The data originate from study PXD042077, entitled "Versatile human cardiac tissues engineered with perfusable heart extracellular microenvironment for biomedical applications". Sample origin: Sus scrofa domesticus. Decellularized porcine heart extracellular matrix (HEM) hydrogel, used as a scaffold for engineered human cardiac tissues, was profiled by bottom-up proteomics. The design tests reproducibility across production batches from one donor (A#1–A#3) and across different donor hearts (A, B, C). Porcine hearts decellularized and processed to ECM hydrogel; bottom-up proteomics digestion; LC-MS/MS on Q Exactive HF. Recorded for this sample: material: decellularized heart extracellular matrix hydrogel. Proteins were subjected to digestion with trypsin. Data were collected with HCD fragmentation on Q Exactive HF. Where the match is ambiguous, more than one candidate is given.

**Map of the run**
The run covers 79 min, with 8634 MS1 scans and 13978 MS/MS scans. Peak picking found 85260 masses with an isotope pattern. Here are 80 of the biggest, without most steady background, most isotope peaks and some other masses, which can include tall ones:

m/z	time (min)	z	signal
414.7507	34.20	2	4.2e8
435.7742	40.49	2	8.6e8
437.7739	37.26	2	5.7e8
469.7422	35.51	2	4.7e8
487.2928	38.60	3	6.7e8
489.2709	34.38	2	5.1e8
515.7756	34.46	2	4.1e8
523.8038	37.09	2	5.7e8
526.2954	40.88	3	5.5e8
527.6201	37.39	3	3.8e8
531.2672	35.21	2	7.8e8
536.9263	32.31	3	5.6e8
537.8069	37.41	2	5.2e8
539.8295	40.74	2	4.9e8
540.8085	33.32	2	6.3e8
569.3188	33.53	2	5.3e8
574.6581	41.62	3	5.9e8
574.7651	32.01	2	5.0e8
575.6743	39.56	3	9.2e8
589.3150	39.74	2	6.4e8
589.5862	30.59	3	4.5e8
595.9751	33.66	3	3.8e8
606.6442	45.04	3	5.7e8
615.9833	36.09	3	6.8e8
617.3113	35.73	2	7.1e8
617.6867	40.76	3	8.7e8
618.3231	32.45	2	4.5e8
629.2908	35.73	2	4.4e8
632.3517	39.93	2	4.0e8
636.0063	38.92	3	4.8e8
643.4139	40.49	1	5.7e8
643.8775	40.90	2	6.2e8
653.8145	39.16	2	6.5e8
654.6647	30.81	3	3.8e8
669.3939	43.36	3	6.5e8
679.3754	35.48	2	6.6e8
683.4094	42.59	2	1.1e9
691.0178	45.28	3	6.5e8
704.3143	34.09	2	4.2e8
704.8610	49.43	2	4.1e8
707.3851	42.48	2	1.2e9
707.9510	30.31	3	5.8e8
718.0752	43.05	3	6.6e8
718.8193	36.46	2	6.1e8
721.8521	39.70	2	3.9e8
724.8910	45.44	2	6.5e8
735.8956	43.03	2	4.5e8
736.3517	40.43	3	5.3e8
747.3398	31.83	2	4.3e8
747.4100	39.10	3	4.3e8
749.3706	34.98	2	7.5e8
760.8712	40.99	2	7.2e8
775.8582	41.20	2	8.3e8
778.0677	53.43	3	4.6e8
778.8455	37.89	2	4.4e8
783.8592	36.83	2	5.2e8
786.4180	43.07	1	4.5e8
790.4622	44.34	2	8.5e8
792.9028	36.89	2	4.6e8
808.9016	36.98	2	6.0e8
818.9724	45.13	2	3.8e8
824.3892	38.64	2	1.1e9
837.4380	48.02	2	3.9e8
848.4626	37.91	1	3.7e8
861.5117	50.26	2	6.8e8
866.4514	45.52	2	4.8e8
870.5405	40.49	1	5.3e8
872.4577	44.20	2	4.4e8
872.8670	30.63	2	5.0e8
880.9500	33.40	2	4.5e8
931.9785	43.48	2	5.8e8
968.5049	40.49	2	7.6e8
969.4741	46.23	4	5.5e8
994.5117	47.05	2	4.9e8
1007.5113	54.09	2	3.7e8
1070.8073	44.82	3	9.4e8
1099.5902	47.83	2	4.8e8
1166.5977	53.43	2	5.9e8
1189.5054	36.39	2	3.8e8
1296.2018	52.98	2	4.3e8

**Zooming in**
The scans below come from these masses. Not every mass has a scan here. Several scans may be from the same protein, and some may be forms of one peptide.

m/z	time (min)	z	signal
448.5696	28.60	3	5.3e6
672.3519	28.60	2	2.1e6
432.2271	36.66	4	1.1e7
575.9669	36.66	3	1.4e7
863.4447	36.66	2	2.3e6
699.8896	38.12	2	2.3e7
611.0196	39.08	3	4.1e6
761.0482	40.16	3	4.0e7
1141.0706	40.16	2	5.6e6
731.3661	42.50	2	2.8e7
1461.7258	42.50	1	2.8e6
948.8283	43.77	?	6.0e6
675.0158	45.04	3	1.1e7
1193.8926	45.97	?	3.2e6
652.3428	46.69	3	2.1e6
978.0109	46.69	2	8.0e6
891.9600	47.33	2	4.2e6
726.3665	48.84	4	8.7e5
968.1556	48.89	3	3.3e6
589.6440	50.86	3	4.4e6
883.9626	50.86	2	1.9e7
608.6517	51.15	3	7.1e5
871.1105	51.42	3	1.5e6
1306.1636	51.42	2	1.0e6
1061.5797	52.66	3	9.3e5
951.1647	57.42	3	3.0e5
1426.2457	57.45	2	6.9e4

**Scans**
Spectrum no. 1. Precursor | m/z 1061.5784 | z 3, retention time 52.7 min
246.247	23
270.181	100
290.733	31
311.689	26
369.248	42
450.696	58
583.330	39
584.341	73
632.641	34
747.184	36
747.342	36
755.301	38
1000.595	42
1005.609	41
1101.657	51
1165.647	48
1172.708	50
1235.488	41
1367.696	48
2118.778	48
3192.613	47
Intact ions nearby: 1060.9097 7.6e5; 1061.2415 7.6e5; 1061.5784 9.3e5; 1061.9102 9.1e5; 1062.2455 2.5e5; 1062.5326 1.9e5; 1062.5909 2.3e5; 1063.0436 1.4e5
Fragment matches: y10 = 1101.657, y11 = 1172.708, b5 = 584.341
Plausible peptides:
  QTQILAPPLPHAHLC[Carbamidomethyl]ADFAQLGTVTLLTR, 60%

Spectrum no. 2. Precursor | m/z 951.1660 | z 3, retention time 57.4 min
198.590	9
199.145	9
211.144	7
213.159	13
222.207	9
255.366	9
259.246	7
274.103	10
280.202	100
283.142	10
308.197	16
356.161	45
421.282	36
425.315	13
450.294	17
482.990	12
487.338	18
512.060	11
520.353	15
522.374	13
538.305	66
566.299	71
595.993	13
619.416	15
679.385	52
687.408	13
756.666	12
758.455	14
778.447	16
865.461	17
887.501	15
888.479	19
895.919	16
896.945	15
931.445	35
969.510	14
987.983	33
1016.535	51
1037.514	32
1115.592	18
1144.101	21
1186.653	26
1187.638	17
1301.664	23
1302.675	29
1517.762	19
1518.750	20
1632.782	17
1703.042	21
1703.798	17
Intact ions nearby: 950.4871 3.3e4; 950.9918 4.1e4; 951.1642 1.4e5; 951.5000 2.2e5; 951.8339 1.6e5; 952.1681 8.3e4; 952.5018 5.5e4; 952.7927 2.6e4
Fragment matches: y4 = 487.338, y6 = 687.408, y7 = 758.455, y8 = 887.501, y9 = 1016.535, y10 = 1115.592, y11 = 1186.653, y12 = 1301.664, y14 = 1517.762, y15 = 1632.782, y16 = 1703.798, y17^2+ = 895.919, y18^2+ = 931.445, y19^2+ = 987.983, y20^2+ = 1037.514, b3 = 356.161, b5 = 566.299, b6 = 679.385, b7 = 778.447, a5 = 538.305, int. VV = 199.145, int. PI = 211.144, int. LV = 213.159, int. SAD = 274.103, int. PPI = 308.197, int. PPIL = 421.282, int. ILVV = 425.315, int. PPILV = 520.353, int. PPILVV = 619.416, y12 13C = 1302.675
Plausible peptides:
  [Gln->pyro-Glu]-QFPPILVVLASADSEDAVEEAAEALRK, 99%

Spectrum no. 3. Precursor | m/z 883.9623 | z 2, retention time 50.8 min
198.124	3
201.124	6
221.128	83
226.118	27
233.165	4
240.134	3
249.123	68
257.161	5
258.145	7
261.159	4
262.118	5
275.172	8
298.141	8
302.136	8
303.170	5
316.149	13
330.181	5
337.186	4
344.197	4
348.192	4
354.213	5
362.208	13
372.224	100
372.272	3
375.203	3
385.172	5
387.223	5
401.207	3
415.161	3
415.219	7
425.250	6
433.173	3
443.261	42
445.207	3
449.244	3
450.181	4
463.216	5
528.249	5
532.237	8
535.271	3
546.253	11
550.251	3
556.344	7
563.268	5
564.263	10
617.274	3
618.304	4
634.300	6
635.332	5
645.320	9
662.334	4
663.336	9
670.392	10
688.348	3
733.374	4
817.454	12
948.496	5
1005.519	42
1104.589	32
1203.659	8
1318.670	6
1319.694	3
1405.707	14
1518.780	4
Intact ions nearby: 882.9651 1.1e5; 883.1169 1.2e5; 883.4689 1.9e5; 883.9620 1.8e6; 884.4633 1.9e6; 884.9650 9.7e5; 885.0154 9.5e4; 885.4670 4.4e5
Fragment matches: y2 = 275.172, y3 = 372.224, y4 = 443.261, y5 = 556.344, y6 = 670.392, y7 = 817.454, y8 = 948.496, y9 = 1005.519, y10 = 1104.589, y11 = 1203.659, y12 = 1318.670, y13 = 1405.707, y14 = 1518.780, b2 = 249.123, b3 = 362.208, b4 = 449.244, b5 = 564.263, b6 = 663.336, y2-18 = 257.161, y2-17 = 258.145, y3-18 = 354.213, y4-18 = 425.250, b3-18 = 344.197, b5-18 = 546.253, b6-18 = 645.320, a2 = 221.128, int. PQ-28 = 198.124, int. LS = 201.124, int. PQ = 226.118, int. FL-28 = 233.165, int. FL = 261.159, int. FN = 262.118, int. LSD-18 = 298.141, int. SDV = 302.136, int. LSD = 316.149, int. FLS-18 = 330.181, int. FLS = 348.192, int. FNI = 375.203, int. LSDV = 415.219, int. GMFN = 450.181, int. FLSD = 463.216
Plausible peptides:
  TFLSDVVGMFNIAPQK, 99%

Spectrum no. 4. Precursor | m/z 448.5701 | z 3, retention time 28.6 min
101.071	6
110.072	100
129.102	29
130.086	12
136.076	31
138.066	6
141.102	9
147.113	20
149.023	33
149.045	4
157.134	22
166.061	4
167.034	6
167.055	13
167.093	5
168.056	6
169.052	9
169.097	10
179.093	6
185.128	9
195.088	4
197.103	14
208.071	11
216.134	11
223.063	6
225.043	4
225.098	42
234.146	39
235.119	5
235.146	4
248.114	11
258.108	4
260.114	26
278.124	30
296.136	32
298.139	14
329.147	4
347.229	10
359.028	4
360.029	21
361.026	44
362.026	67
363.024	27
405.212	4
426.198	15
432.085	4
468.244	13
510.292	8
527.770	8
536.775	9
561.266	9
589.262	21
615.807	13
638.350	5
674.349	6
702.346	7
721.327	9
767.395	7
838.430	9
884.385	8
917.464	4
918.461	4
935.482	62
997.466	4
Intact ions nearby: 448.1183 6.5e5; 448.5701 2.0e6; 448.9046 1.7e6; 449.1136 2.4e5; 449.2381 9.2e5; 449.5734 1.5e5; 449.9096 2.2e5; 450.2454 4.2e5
Fragment matches: y1 = 147.113, y2 = 234.146, y3 = 347.229, y4 = 510.292, y5 = 638.350, y6 = 767.395, y7 = 838.430, y8 = 935.482, y8^2+ = 468.244, y9^2+ = 536.775, y11^2+ = 615.807, b2 = 185.128, b9 = 997.466, y1-18 = 129.102, y1-17 = 130.086, y2-18 = 216.134, y8-18 = 917.464, y8-17 = 918.461, y9-18^2+ = 527.770, a2 = 157.134, int. ASH-18 = 278.124, int. ASH = 296.136, int. PAE = 298.139, int. AEQ = 329.147, int. QYI = 405.212, int. PAEQ = 426.198, int. PAEQY = 589.262, int. PAEQYI = 702.346, immonium Q = 101.071, immonium H = 110.072, immonium Y = 136.076
Plausible peptides:
  IASHPAEQYISK, 99%

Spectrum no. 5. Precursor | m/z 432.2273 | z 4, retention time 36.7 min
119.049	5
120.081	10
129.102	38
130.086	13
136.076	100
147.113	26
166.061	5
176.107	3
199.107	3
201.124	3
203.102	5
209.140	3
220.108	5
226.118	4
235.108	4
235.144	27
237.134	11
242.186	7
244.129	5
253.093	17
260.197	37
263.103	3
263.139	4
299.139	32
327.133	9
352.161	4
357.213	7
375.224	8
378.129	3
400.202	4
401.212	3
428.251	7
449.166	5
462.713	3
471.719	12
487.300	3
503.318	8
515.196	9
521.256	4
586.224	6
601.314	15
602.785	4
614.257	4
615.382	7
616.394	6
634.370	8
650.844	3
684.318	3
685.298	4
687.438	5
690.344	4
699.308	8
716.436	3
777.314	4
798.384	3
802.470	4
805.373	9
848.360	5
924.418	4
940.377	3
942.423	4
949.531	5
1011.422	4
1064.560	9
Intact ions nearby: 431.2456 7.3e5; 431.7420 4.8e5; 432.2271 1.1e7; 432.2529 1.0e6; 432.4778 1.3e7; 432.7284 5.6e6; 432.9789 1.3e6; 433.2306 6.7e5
Fragment matches: y1 = 147.113, y2 = 260.197, y3 = 375.224, y4 = 503.318, y6 = 687.438, y7 = 802.470, y8 = 949.531, y9 = 1064.560, y10^2+ = 601.314, y10^3+ = 401.212, y11^2+ = 650.844, b2 = 263.139, b7 = 924.418, b7^2+ = 462.713, y1-18 = 129.102, y1-17 = 130.086, y2-18 = 242.186, y3-18 = 357.213, a2 = 235.144, int. VH-28 = 209.140, int. DF-28 = 235.108, int. VH = 237.134, int. KD = 244.129, int. HD = 253.093, int. DF = 263.103, int. YY-28 = 299.139, int. YY = 327.133, int. VHD = 352.161, int. DFD = 378.129, int. DALK = 428.251, int. DFDA = 449.166, immonium F = 120.081, immonium Y = 136.076
Plausible peptides:
  VYYVHDFDALKDIK, 99%

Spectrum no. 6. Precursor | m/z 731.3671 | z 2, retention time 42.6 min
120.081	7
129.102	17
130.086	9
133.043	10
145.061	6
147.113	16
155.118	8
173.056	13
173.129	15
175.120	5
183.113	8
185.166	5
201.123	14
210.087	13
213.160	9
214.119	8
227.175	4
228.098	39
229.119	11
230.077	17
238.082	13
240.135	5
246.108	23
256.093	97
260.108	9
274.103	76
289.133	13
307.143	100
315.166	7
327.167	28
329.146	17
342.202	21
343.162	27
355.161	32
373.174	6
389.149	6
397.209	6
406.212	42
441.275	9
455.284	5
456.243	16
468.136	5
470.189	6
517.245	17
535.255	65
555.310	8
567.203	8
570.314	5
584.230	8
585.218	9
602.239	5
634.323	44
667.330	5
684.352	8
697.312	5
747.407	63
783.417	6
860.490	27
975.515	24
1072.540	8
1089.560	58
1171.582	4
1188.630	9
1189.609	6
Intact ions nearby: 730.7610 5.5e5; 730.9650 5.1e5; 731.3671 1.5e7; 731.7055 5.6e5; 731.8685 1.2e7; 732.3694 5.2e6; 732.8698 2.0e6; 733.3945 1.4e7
Fragment matches: y1 = 147.113, y2 = 307.143, y3 = 406.212, y4 = 535.255, y5 = 634.323, y6 = 747.407, y7 = 860.490, y8 = 975.515, y9 = 1089.560, y10 = 1188.630, b2 = 173.056, b3 = 274.103, b4 = 373.174, b6 = 602.239, y1-18 = 129.102, y1-17 = 130.086, y2-18 = 289.133, y4-18 = 517.245, y9-17 = 1072.540, b3-18 = 256.093, b4-18 = 355.161, b5-17 = 470.189, b6-18 = 584.230, b6-17 = 585.218, b7-18 = 697.312, a2 = 145.061, a3 = 246.108, int. TV-28 = 173.129, int. TV-18 = 183.113, int. LV-28 = 185.166, int. TV = 201.123, int. LV = 213.160, int. VN = 214.119, int. IL = 227.175, int. DI = 229.119, int. ND = 230.077, int. VC[Carbamidomethyl] = 260.108, int. TVN = 315.166, int. VND = 329.146, int. DIL = 342.202, int. NDI = 343.162, int. EVC[Carbamidomethyl] = 389.149, int. ILVE = 455.284, int. NDIL = 456.243, immonium C(cam) = 133.043
Plausible peptides:
  DGTVNDILVEVC[Carbamidomethyl]K, 99%

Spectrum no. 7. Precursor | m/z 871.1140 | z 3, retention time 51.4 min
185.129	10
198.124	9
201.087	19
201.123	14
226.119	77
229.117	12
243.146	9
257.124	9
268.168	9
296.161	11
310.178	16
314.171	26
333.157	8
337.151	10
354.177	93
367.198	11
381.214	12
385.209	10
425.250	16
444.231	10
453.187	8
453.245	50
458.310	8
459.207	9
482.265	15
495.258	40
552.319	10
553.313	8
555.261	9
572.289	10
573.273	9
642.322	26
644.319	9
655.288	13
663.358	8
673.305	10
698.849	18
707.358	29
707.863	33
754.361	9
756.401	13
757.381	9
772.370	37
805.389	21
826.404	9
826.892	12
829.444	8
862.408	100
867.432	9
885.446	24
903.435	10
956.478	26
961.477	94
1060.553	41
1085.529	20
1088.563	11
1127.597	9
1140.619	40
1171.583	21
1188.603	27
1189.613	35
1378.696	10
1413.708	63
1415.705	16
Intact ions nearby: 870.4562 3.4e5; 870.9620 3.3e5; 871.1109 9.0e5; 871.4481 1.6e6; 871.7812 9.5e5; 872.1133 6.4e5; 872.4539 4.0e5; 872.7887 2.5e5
Fragment matches: y2 = 310.178, y3 = 381.214, y4 = 495.258, y5 = 642.322, y6 = 805.389, y7 = 862.408, y8 = 961.477, y9 = 1060.553, y10 = 1188.603, y12 = 1413.708, y12^2+ = 707.358, b2 = 201.087, b3 = 314.171, b4 = 385.209, b6 = 673.305, b7 = 772.370, b8 = 885.446, b9 = 956.478, b10 = 1085.529, y10-17 = 1171.583, y12-17^2+ = 698.849, b3-18 = 296.161, b4-18 = 367.198, b6-18 = 655.288, b7-18 = 754.361, b8-18 = 867.432, int. AL = 185.129, int. PQ-28 = 198.124, int. PQ = 226.119, int. QQ = 257.124, int. FNA = 333.157, int. PQQ = 354.177, int. C[Carbamidomethyl]VLA = 444.231, int. PQQV = 453.245, y12^2+ 13C = 707.863, y10 13C = 1189.613
Plausible peptides:
  EALAQC[Carbamidomethyl]VLAEIPQQVVGYFNAYK, 99%

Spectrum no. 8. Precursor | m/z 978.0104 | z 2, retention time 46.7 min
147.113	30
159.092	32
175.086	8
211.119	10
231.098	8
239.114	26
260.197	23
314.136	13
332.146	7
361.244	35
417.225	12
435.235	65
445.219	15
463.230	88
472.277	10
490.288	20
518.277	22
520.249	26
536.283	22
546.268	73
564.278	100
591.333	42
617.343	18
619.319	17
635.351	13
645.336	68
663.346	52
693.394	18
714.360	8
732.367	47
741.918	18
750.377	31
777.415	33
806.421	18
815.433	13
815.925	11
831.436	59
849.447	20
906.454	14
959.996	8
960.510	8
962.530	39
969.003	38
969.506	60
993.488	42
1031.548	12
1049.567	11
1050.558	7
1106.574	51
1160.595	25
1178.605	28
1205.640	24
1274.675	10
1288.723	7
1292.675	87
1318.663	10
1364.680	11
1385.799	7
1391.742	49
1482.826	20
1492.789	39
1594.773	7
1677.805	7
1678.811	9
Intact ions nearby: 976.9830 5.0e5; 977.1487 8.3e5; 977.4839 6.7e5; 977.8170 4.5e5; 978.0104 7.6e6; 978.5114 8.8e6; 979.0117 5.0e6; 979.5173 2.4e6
Fragment matches: y1 = 147.113, y2 = 260.197, y3 = 361.244, y4 = 490.288, y5 = 591.333, y6 = 777.415, y7 = 906.454, y8 = 993.488, y9 = 1106.574, y10 = 1205.640, y11 = 1292.675, y12 = 1391.742, y13 = 1492.789, y14^2+ = 815.433, b4 = 463.230, b5 = 564.278, b6 = 663.346, b7 = 750.377, b8 = 849.447, b9 = 962.530, b10 = 1049.567, b11 = 1178.605, b12 = 1364.680, b14 = 1594.773, y4-18 = 472.277, y14-18^2+ = 806.421, b4-18 = 445.219, b5-18 = 546.268, b6-18 = 645.336, b7-18 = 732.367, b8-18 = 831.436, b10-18 = 1031.548, b11-18 = 1160.595, b15-18 = 1677.805, a4 = 435.235, a5 = 536.283, a6 = 635.351, parent-18^2+ = 969.003, int. TH-28 = 211.119, int. TE = 231.098, int. TH = 239.114, int. TET-18 = 314.136, int. TET = 332.146, immonium W = 159.092, parent-18^2+ 13C = 969.506, b15-18 13C = 1678.811
Plausible peptides:
  [Gln->pyro-Glu]-QITHTVSVLSEWTETLK, 99%

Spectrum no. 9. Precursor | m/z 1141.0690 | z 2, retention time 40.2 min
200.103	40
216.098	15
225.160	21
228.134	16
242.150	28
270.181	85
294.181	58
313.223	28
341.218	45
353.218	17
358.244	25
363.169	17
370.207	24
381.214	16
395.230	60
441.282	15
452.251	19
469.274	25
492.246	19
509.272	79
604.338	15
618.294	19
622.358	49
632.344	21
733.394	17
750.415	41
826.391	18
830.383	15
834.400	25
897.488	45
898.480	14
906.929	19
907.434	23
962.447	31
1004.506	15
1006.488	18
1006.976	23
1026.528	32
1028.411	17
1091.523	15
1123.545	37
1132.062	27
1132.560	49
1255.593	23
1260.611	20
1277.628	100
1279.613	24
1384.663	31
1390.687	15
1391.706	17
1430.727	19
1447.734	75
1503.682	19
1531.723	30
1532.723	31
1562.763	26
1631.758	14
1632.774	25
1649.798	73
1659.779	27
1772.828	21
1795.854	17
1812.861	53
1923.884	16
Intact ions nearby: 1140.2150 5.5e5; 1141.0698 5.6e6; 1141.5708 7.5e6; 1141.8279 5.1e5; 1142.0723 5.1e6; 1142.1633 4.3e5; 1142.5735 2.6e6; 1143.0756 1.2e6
Fragment matches: y2 = 294.181, y3 = 395.230, y4 = 509.272, y5 = 622.358, y6 = 750.415, y7 = 897.488, y8 = 1026.528, y10 = 1277.628, y12 = 1447.734, y13 = 1562.763, y14 = 1649.798, y15 = 1812.861, y15^2+ = 906.929, y17^2+ = 1006.488, y19^2+ = 1091.523, b3 = 270.181, b4 = 341.218, b5 = 469.274, b6 = 632.344, b8 = 834.400, b10 = 1004.506, b12 = 1255.593, b13 = 1384.663, b14 = 1531.723, b15 = 1659.779, b15^2+ = 830.383, y4-17 = 492.246, y5-18 = 604.338, y6-17 = 733.394, y10-17 = 1260.611, y12-17 = 1430.727, y14-17 = 1632.774, y15-17 = 1795.854, y16-17 = 1923.884, y16-17^2+ = 962.447, b5-17 = 452.251, b11-18 = 1123.545, a4 = 313.223, a5 = 441.282, parent-18^2+ = 1132.062, parent-17^2+ = 1132.560, int. AQ = 200.103, int. NT = 216.098, int. LN = 228.134, int. QL = 242.150, int. AQY = 363.169, int. GLAQ = 370.207, y15^2+ 13C = 907.434, b14 13C = 1532.723
Plausible peptides:
  VGLAQYSDGLHNEFQLNTFK, 99%

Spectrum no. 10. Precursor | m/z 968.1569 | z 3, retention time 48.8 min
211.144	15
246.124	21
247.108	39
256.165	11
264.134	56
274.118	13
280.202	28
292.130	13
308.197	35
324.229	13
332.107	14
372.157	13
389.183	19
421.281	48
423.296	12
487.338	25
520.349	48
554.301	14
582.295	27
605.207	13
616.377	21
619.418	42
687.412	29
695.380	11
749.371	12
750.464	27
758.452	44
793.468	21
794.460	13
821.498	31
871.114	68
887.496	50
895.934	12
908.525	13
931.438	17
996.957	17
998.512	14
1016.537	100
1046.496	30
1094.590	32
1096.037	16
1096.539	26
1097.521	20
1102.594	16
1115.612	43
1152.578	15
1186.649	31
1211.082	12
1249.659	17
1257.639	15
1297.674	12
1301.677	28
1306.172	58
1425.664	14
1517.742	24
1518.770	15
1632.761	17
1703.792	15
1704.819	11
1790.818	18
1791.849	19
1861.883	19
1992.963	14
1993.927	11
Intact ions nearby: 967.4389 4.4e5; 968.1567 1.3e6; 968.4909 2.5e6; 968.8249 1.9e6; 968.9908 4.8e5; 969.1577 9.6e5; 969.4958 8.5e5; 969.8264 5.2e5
Fragment matches: y4 = 487.338, y5 = 616.377, y6 = 687.412, y7 = 758.452, y8 = 887.496, y9 = 1016.537, y10 = 1115.612, y11 = 1186.649, y12 = 1301.677, y14 = 1517.742, y15 = 1632.761, y16 = 1703.792, y17 = 1790.818, y17^2+ = 895.934, y18 = 1861.883, y18^2+ = 931.438, y19^2+ = 996.957, y20^2+ = 1046.496, y21^2+ = 1096.037, y22^2+ = 1152.578, y24^2+ = 1257.639, y25^2+ = 1306.172, y25^3+ = 871.114, b2 = 292.130, b3 = 389.183, y9-18 = 998.512, y25-17^2+ = 1297.674, b2-18 = 274.118, b3-17 = 372.157, b5-17 = 582.295, b6-17 = 695.380, b7-18 = 793.468, b7-17 = 794.460, b10-18 = 1094.590, a2 = 264.134, int. PI = 211.144, int. PPI = 308.197, int. PIL = 324.229, int. DSE = 332.107, int. PPIL = 421.281, int. PILV = 423.296, int. PPILV = 520.349, int. PPILVV = 619.418, y21^2+ 13C = 1096.539
Plausible peptides:
  QYPPILVVMASADSEDAVEEAAEALRK, 99%

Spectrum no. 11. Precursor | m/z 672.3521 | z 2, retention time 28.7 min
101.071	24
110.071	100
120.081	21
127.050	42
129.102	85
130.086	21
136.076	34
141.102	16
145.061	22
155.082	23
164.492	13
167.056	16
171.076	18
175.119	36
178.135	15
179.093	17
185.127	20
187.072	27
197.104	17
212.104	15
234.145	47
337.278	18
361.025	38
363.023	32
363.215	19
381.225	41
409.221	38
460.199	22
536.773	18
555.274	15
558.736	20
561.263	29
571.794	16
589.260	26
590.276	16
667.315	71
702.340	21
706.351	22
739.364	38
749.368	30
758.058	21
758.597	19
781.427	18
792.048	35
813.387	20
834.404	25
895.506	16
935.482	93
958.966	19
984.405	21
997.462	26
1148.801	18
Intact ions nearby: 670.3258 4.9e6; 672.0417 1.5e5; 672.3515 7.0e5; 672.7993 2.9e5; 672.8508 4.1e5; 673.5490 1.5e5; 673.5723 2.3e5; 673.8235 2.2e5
Same neutral mass as scan 4, at another charge and at about the same time. Shared peaks include scan 4's b2, b9, y2, y8 and y9^2+.
Fragment matches: y2 = 234.145, y8 = 935.482, y9^2+ = 536.773, b2 = 185.127, b4 = 409.221, b7 = 706.351, b8 = 834.404, b9 = 997.462, y1-18 = 129.102, y1-17 = 130.086, y6-18 = 749.368, a4 = 381.225, int. PAEQY = 589.260, int. PAEQYI = 702.340, immonium Q = 101.071, immonium H = 110.071, immonium Y = 136.076
Plausible peptides:
  IASHPAEQYISK, 99%

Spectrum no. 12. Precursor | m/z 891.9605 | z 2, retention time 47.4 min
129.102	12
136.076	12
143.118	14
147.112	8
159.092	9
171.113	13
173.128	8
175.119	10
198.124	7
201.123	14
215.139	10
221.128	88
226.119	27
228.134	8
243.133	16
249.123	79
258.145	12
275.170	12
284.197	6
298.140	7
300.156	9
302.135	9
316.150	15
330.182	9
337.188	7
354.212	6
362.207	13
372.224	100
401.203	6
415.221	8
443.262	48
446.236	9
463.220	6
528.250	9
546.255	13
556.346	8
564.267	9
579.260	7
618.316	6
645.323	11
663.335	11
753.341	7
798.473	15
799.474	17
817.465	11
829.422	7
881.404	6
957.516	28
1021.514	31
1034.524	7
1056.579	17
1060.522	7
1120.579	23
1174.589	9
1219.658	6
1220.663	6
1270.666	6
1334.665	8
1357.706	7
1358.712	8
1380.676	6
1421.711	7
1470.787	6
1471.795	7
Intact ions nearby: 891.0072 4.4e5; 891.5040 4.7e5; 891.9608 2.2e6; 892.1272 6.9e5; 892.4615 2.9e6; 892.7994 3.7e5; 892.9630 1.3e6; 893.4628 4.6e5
Compared with scan 3, this peptide measures about 16.00 Da heavier. Shared peaks include scan 3's b2, b3, b5, b6, y2, y3, y4 and y5. Shifted by that mass: that scan's y9 to 1021.514, y10 to 1120.579, y11 to 1219.658, y13 to 1421.711.
Fragment matches: y1 = 147.112, y2 = 275.170, y3 = 372.224, y4 = 443.262, y5 = 556.346, y9 = 1021.514, y10 = 1120.579, y11 = 1219.658, y13 = 1421.711, b2 = 249.123, b3 = 362.207, b5 = 564.267, b6 = 663.335, y1-18 = 129.102, y2-17 = 258.145, y3-18 = 354.212, y9-64 = 957.516, y10-64 = 1056.579, y13-64 = 1357.706, y14-64 = 1470.787, b5-18 = 546.255, b6-18 = 645.323, a2 = 221.128, int. LS-28 = 173.128, int. PQ-28 = 198.124, int. LS = 201.123, int. PQ = 226.119, int. NI = 228.134, int. LSD-18 = 298.140, int. SDV = 302.135, int. LSD = 316.150, int. SDVV = 401.203, int. LSDV = 415.221, int. FLSD = 463.220, y11 13C = 1220.663, y13-64 13C = 1358.712, y14-64 13C = 1471.795
Plausible peptides:
  TFLSDVVGM[Oxidation]FNIAPQK, 99%

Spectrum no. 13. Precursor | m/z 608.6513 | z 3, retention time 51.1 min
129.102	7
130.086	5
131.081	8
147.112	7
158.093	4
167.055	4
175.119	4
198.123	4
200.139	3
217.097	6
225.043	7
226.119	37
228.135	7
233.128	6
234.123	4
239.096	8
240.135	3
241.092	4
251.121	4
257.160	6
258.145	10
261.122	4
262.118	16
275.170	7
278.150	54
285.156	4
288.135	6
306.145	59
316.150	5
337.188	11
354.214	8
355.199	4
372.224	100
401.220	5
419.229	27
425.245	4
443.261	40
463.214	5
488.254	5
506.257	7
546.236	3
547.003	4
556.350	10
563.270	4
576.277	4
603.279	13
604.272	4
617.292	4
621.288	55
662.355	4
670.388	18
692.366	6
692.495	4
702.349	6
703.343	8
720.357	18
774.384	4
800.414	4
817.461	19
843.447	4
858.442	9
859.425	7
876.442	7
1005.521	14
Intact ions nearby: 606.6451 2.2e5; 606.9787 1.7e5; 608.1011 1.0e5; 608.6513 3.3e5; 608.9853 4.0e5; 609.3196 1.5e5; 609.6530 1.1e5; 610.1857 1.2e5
Against scan 3, the neutral mass is about 57.02 Da heavier. The peaks in common include that scan's y2, y3, y4, y5, y6, y7 and y9. Moved by the same mass: scan 3's b2 to 306.145, b3 to 419.229, b4 to 506.257, b5 to 621.288, b6 to 720.357.
Fragment matches: y1 = 147.112, y2 = 275.170, y3 = 372.224, y4 = 443.261, y5 = 556.350, y6 = 670.388, y7 = 817.461, y9 = 1005.521, b2 = 306.145, b3 = 419.229, b4 = 506.257, b5 = 621.288, b6 = 720.357, b8 = 876.442, y1-18 = 129.102, y1-17 = 130.086, y2-18 = 257.160, y2-17 = 258.145, y3-18 = 354.214, y3-17 = 355.199, b2-18 = 288.135, b3-18 = 401.220, b4-18 = 488.254, b5-18 = 603.279, b6-18 = 702.349, b8-18 = 858.442, a1 = 131.081, a2 = 278.150, a6 = 692.366, int. PQ-28 = 198.123, int. NI-28 = 200.139, int. PQ = 226.119, int. NI = 228.135, int. FN-28 = 234.123, int. FN = 262.118, int. LSD = 316.150
Plausible peptides:
  [Carbamidomethyl]-TFLSDVVGMFNIAPQK, 75%

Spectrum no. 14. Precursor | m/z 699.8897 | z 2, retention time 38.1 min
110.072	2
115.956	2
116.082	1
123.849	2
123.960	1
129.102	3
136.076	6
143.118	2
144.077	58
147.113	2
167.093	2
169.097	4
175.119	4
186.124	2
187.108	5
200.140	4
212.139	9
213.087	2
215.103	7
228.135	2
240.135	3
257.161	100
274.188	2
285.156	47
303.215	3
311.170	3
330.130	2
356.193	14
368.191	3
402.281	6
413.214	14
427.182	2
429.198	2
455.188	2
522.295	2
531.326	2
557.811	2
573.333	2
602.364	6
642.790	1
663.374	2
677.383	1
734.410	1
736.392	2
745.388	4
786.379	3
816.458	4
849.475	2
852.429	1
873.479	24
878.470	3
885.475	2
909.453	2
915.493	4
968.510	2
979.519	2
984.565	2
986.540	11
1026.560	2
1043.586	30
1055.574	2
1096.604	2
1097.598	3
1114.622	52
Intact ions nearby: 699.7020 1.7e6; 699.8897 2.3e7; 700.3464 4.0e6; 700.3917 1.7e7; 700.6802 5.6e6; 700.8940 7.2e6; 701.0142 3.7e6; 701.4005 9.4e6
Fragment matches: y1 = 175.119, y5 = 602.364, y8 = 873.479, y10 = 1043.586, y10^2+ = 522.295, y11 = 1114.622, y11^2+ = 557.811, b3 = 228.135, b4 = 285.156, b5 = 356.193, y10-17 = 1026.560, y11-18 = 1096.604, y11-17 = 1097.598, b12-17 = 979.519, a2 = 143.118, a3 = 200.140, a4 = 257.161
Plausible peptides:
  LGGGALGDVGKALDR, 85%

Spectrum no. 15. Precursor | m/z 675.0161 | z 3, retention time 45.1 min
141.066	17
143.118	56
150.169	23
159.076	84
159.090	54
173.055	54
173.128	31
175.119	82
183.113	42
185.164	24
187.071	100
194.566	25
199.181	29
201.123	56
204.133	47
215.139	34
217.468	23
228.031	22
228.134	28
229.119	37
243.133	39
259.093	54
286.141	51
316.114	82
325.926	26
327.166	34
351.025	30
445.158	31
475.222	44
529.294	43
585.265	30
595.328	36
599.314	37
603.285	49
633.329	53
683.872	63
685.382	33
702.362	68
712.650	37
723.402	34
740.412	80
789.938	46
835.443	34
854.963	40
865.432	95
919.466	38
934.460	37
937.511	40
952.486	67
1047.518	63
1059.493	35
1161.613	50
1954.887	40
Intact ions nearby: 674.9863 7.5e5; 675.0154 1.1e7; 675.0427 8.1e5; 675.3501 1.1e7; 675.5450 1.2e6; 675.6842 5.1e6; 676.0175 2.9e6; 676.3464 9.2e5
Fragment matches: no assignments
Plausible peptides: unidentified

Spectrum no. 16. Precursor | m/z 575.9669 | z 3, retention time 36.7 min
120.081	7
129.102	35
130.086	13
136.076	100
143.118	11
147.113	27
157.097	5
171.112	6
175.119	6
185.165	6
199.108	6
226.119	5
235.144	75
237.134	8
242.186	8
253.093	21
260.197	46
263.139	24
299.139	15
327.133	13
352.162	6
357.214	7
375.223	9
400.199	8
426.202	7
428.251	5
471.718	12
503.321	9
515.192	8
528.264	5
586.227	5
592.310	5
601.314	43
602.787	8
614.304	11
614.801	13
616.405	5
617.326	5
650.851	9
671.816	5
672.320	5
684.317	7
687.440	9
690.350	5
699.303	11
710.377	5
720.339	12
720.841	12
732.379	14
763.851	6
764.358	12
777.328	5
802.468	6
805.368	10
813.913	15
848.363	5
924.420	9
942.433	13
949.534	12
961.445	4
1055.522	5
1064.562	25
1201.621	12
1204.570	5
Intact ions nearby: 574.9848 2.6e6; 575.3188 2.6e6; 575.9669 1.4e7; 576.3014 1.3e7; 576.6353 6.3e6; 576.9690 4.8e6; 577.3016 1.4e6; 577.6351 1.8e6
The same neutral mass as scan 5, at another charge and at about the same time. Recurring here: that scan's y3, y4, y6, y7, y8, y9, y10^2+ and y11^2+.
Fragment matches: y1 = 147.113, y2 = 260.197, y3 = 375.223, y4 = 503.321, y5 = 616.405, y6 = 687.440, y7 = 802.468, y8 = 949.534, y9 = 1064.562, y10 = 1201.621, y10^2+ = 601.314, y11^2+ = 650.851, y12^2+ = 732.379, y13^2+ = 813.913, b2 = 263.139, b3 = 426.202, b7 = 924.420, y1-18 = 129.102, y1-17 = 130.086, y2-18 = 242.186, y3-18 = 357.214, y10-18^2+ = 592.310, a2 = 235.144, int. VH = 237.134, int. HD = 253.093, int. YY-28 = 299.139, int. YY = 327.133, int. VHD = 352.162, int. YVH = 400.199, int. DALK = 428.251, int. HDFD = 515.192, immonium F = 120.081, immonium Y = 136.076
Plausible peptides:
  VYYVHDFDALKDIK, 99%

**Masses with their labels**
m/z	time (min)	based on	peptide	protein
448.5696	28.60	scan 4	IASHPAEQYISK	COL6A6
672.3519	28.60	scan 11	IASHPAEQYISK	COL6A6
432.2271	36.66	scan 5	VYYVHDFDALKDIK	COL6A6
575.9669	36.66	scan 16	VYYVHDFDALKDIK	COL6A6
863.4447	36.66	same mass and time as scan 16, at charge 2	VYYVHDFDALKDIK	COL6A6
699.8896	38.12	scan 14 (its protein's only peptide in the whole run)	LGGGALGDVGKALDR	RPS27A (rests on one peptide)
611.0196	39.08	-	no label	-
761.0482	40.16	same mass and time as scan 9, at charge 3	VGLAQYSDGLHNEFQLNTFK	COL6A6
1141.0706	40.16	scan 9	VGLAQYSDGLHNEFQLNTFK	COL6A6
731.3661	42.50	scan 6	DGTVNDILVEVC[Carbamidomethyl]K	COL6A6
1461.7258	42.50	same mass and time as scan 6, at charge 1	DGTVNDILVEVC[Carbamidomethyl]K	COL6A6
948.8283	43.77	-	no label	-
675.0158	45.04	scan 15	no label	-
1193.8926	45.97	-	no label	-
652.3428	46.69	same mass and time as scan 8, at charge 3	[Gln->pyro-Glu]-QITHTVSVLSEWTETLK	COL6A6
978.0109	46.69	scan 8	[Gln->pyro-Glu]-QITHTVSVLSEWTETLK	COL6A6
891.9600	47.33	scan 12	TFLSDVVGM[Oxidation]FNIAPQK	COL6A6
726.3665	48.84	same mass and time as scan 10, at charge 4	QYPPILVVMASADSEDAVEEAAEALRK	a variant or close relative of COL6A6
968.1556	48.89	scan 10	QYPPILVVMASADSEDAVEEAAEALRK	a variant or close relative of COL6A6
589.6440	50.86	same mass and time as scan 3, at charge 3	TFLSDVVGMFNIAPQK	COL6A6
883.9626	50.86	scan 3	TFLSDVVGMFNIAPQK	COL6A6
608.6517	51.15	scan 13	[Carbamidomethyl]-TFLSDVVGMFNIAPQK (uncertain)	COL6A6, if the peptide is right
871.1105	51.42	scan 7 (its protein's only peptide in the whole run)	EALAQC[Carbamidomethyl]VLAEIPQQVVGYFNAYK	WWP1 (rests on one peptide)
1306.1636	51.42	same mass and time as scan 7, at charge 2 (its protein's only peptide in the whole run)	EALAQC[Carbamidomethyl]VLAEIPQQVVGYFNAYK	WWP1 (rests on one peptide)
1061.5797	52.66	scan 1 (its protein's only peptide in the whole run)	QTQILAPPLPHAHLC[Carbamidomethyl]ADFAQLGTVTLLTR (uncertain)	PDLIM5, if the peptide is right (rests on one peptide)
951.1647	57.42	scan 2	[Gln->pyro-Glu]-QFPPILVVLASADSEDAVEEAAEALRK	COL6A6
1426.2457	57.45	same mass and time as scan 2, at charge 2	[Gln->pyro-Glu]-QFPPILVVLASADSEDAVEEAAEALRK	COL6A6

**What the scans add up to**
- Scans 2, 3, 4, 5, 6, 8, 9, 10, 11, 12 and 16: 8 peptides of Collagen type VI alpha 6 chain (COL6A6, A0A8D1BDC1) or of its close relatives. Scan 13 may belong here too.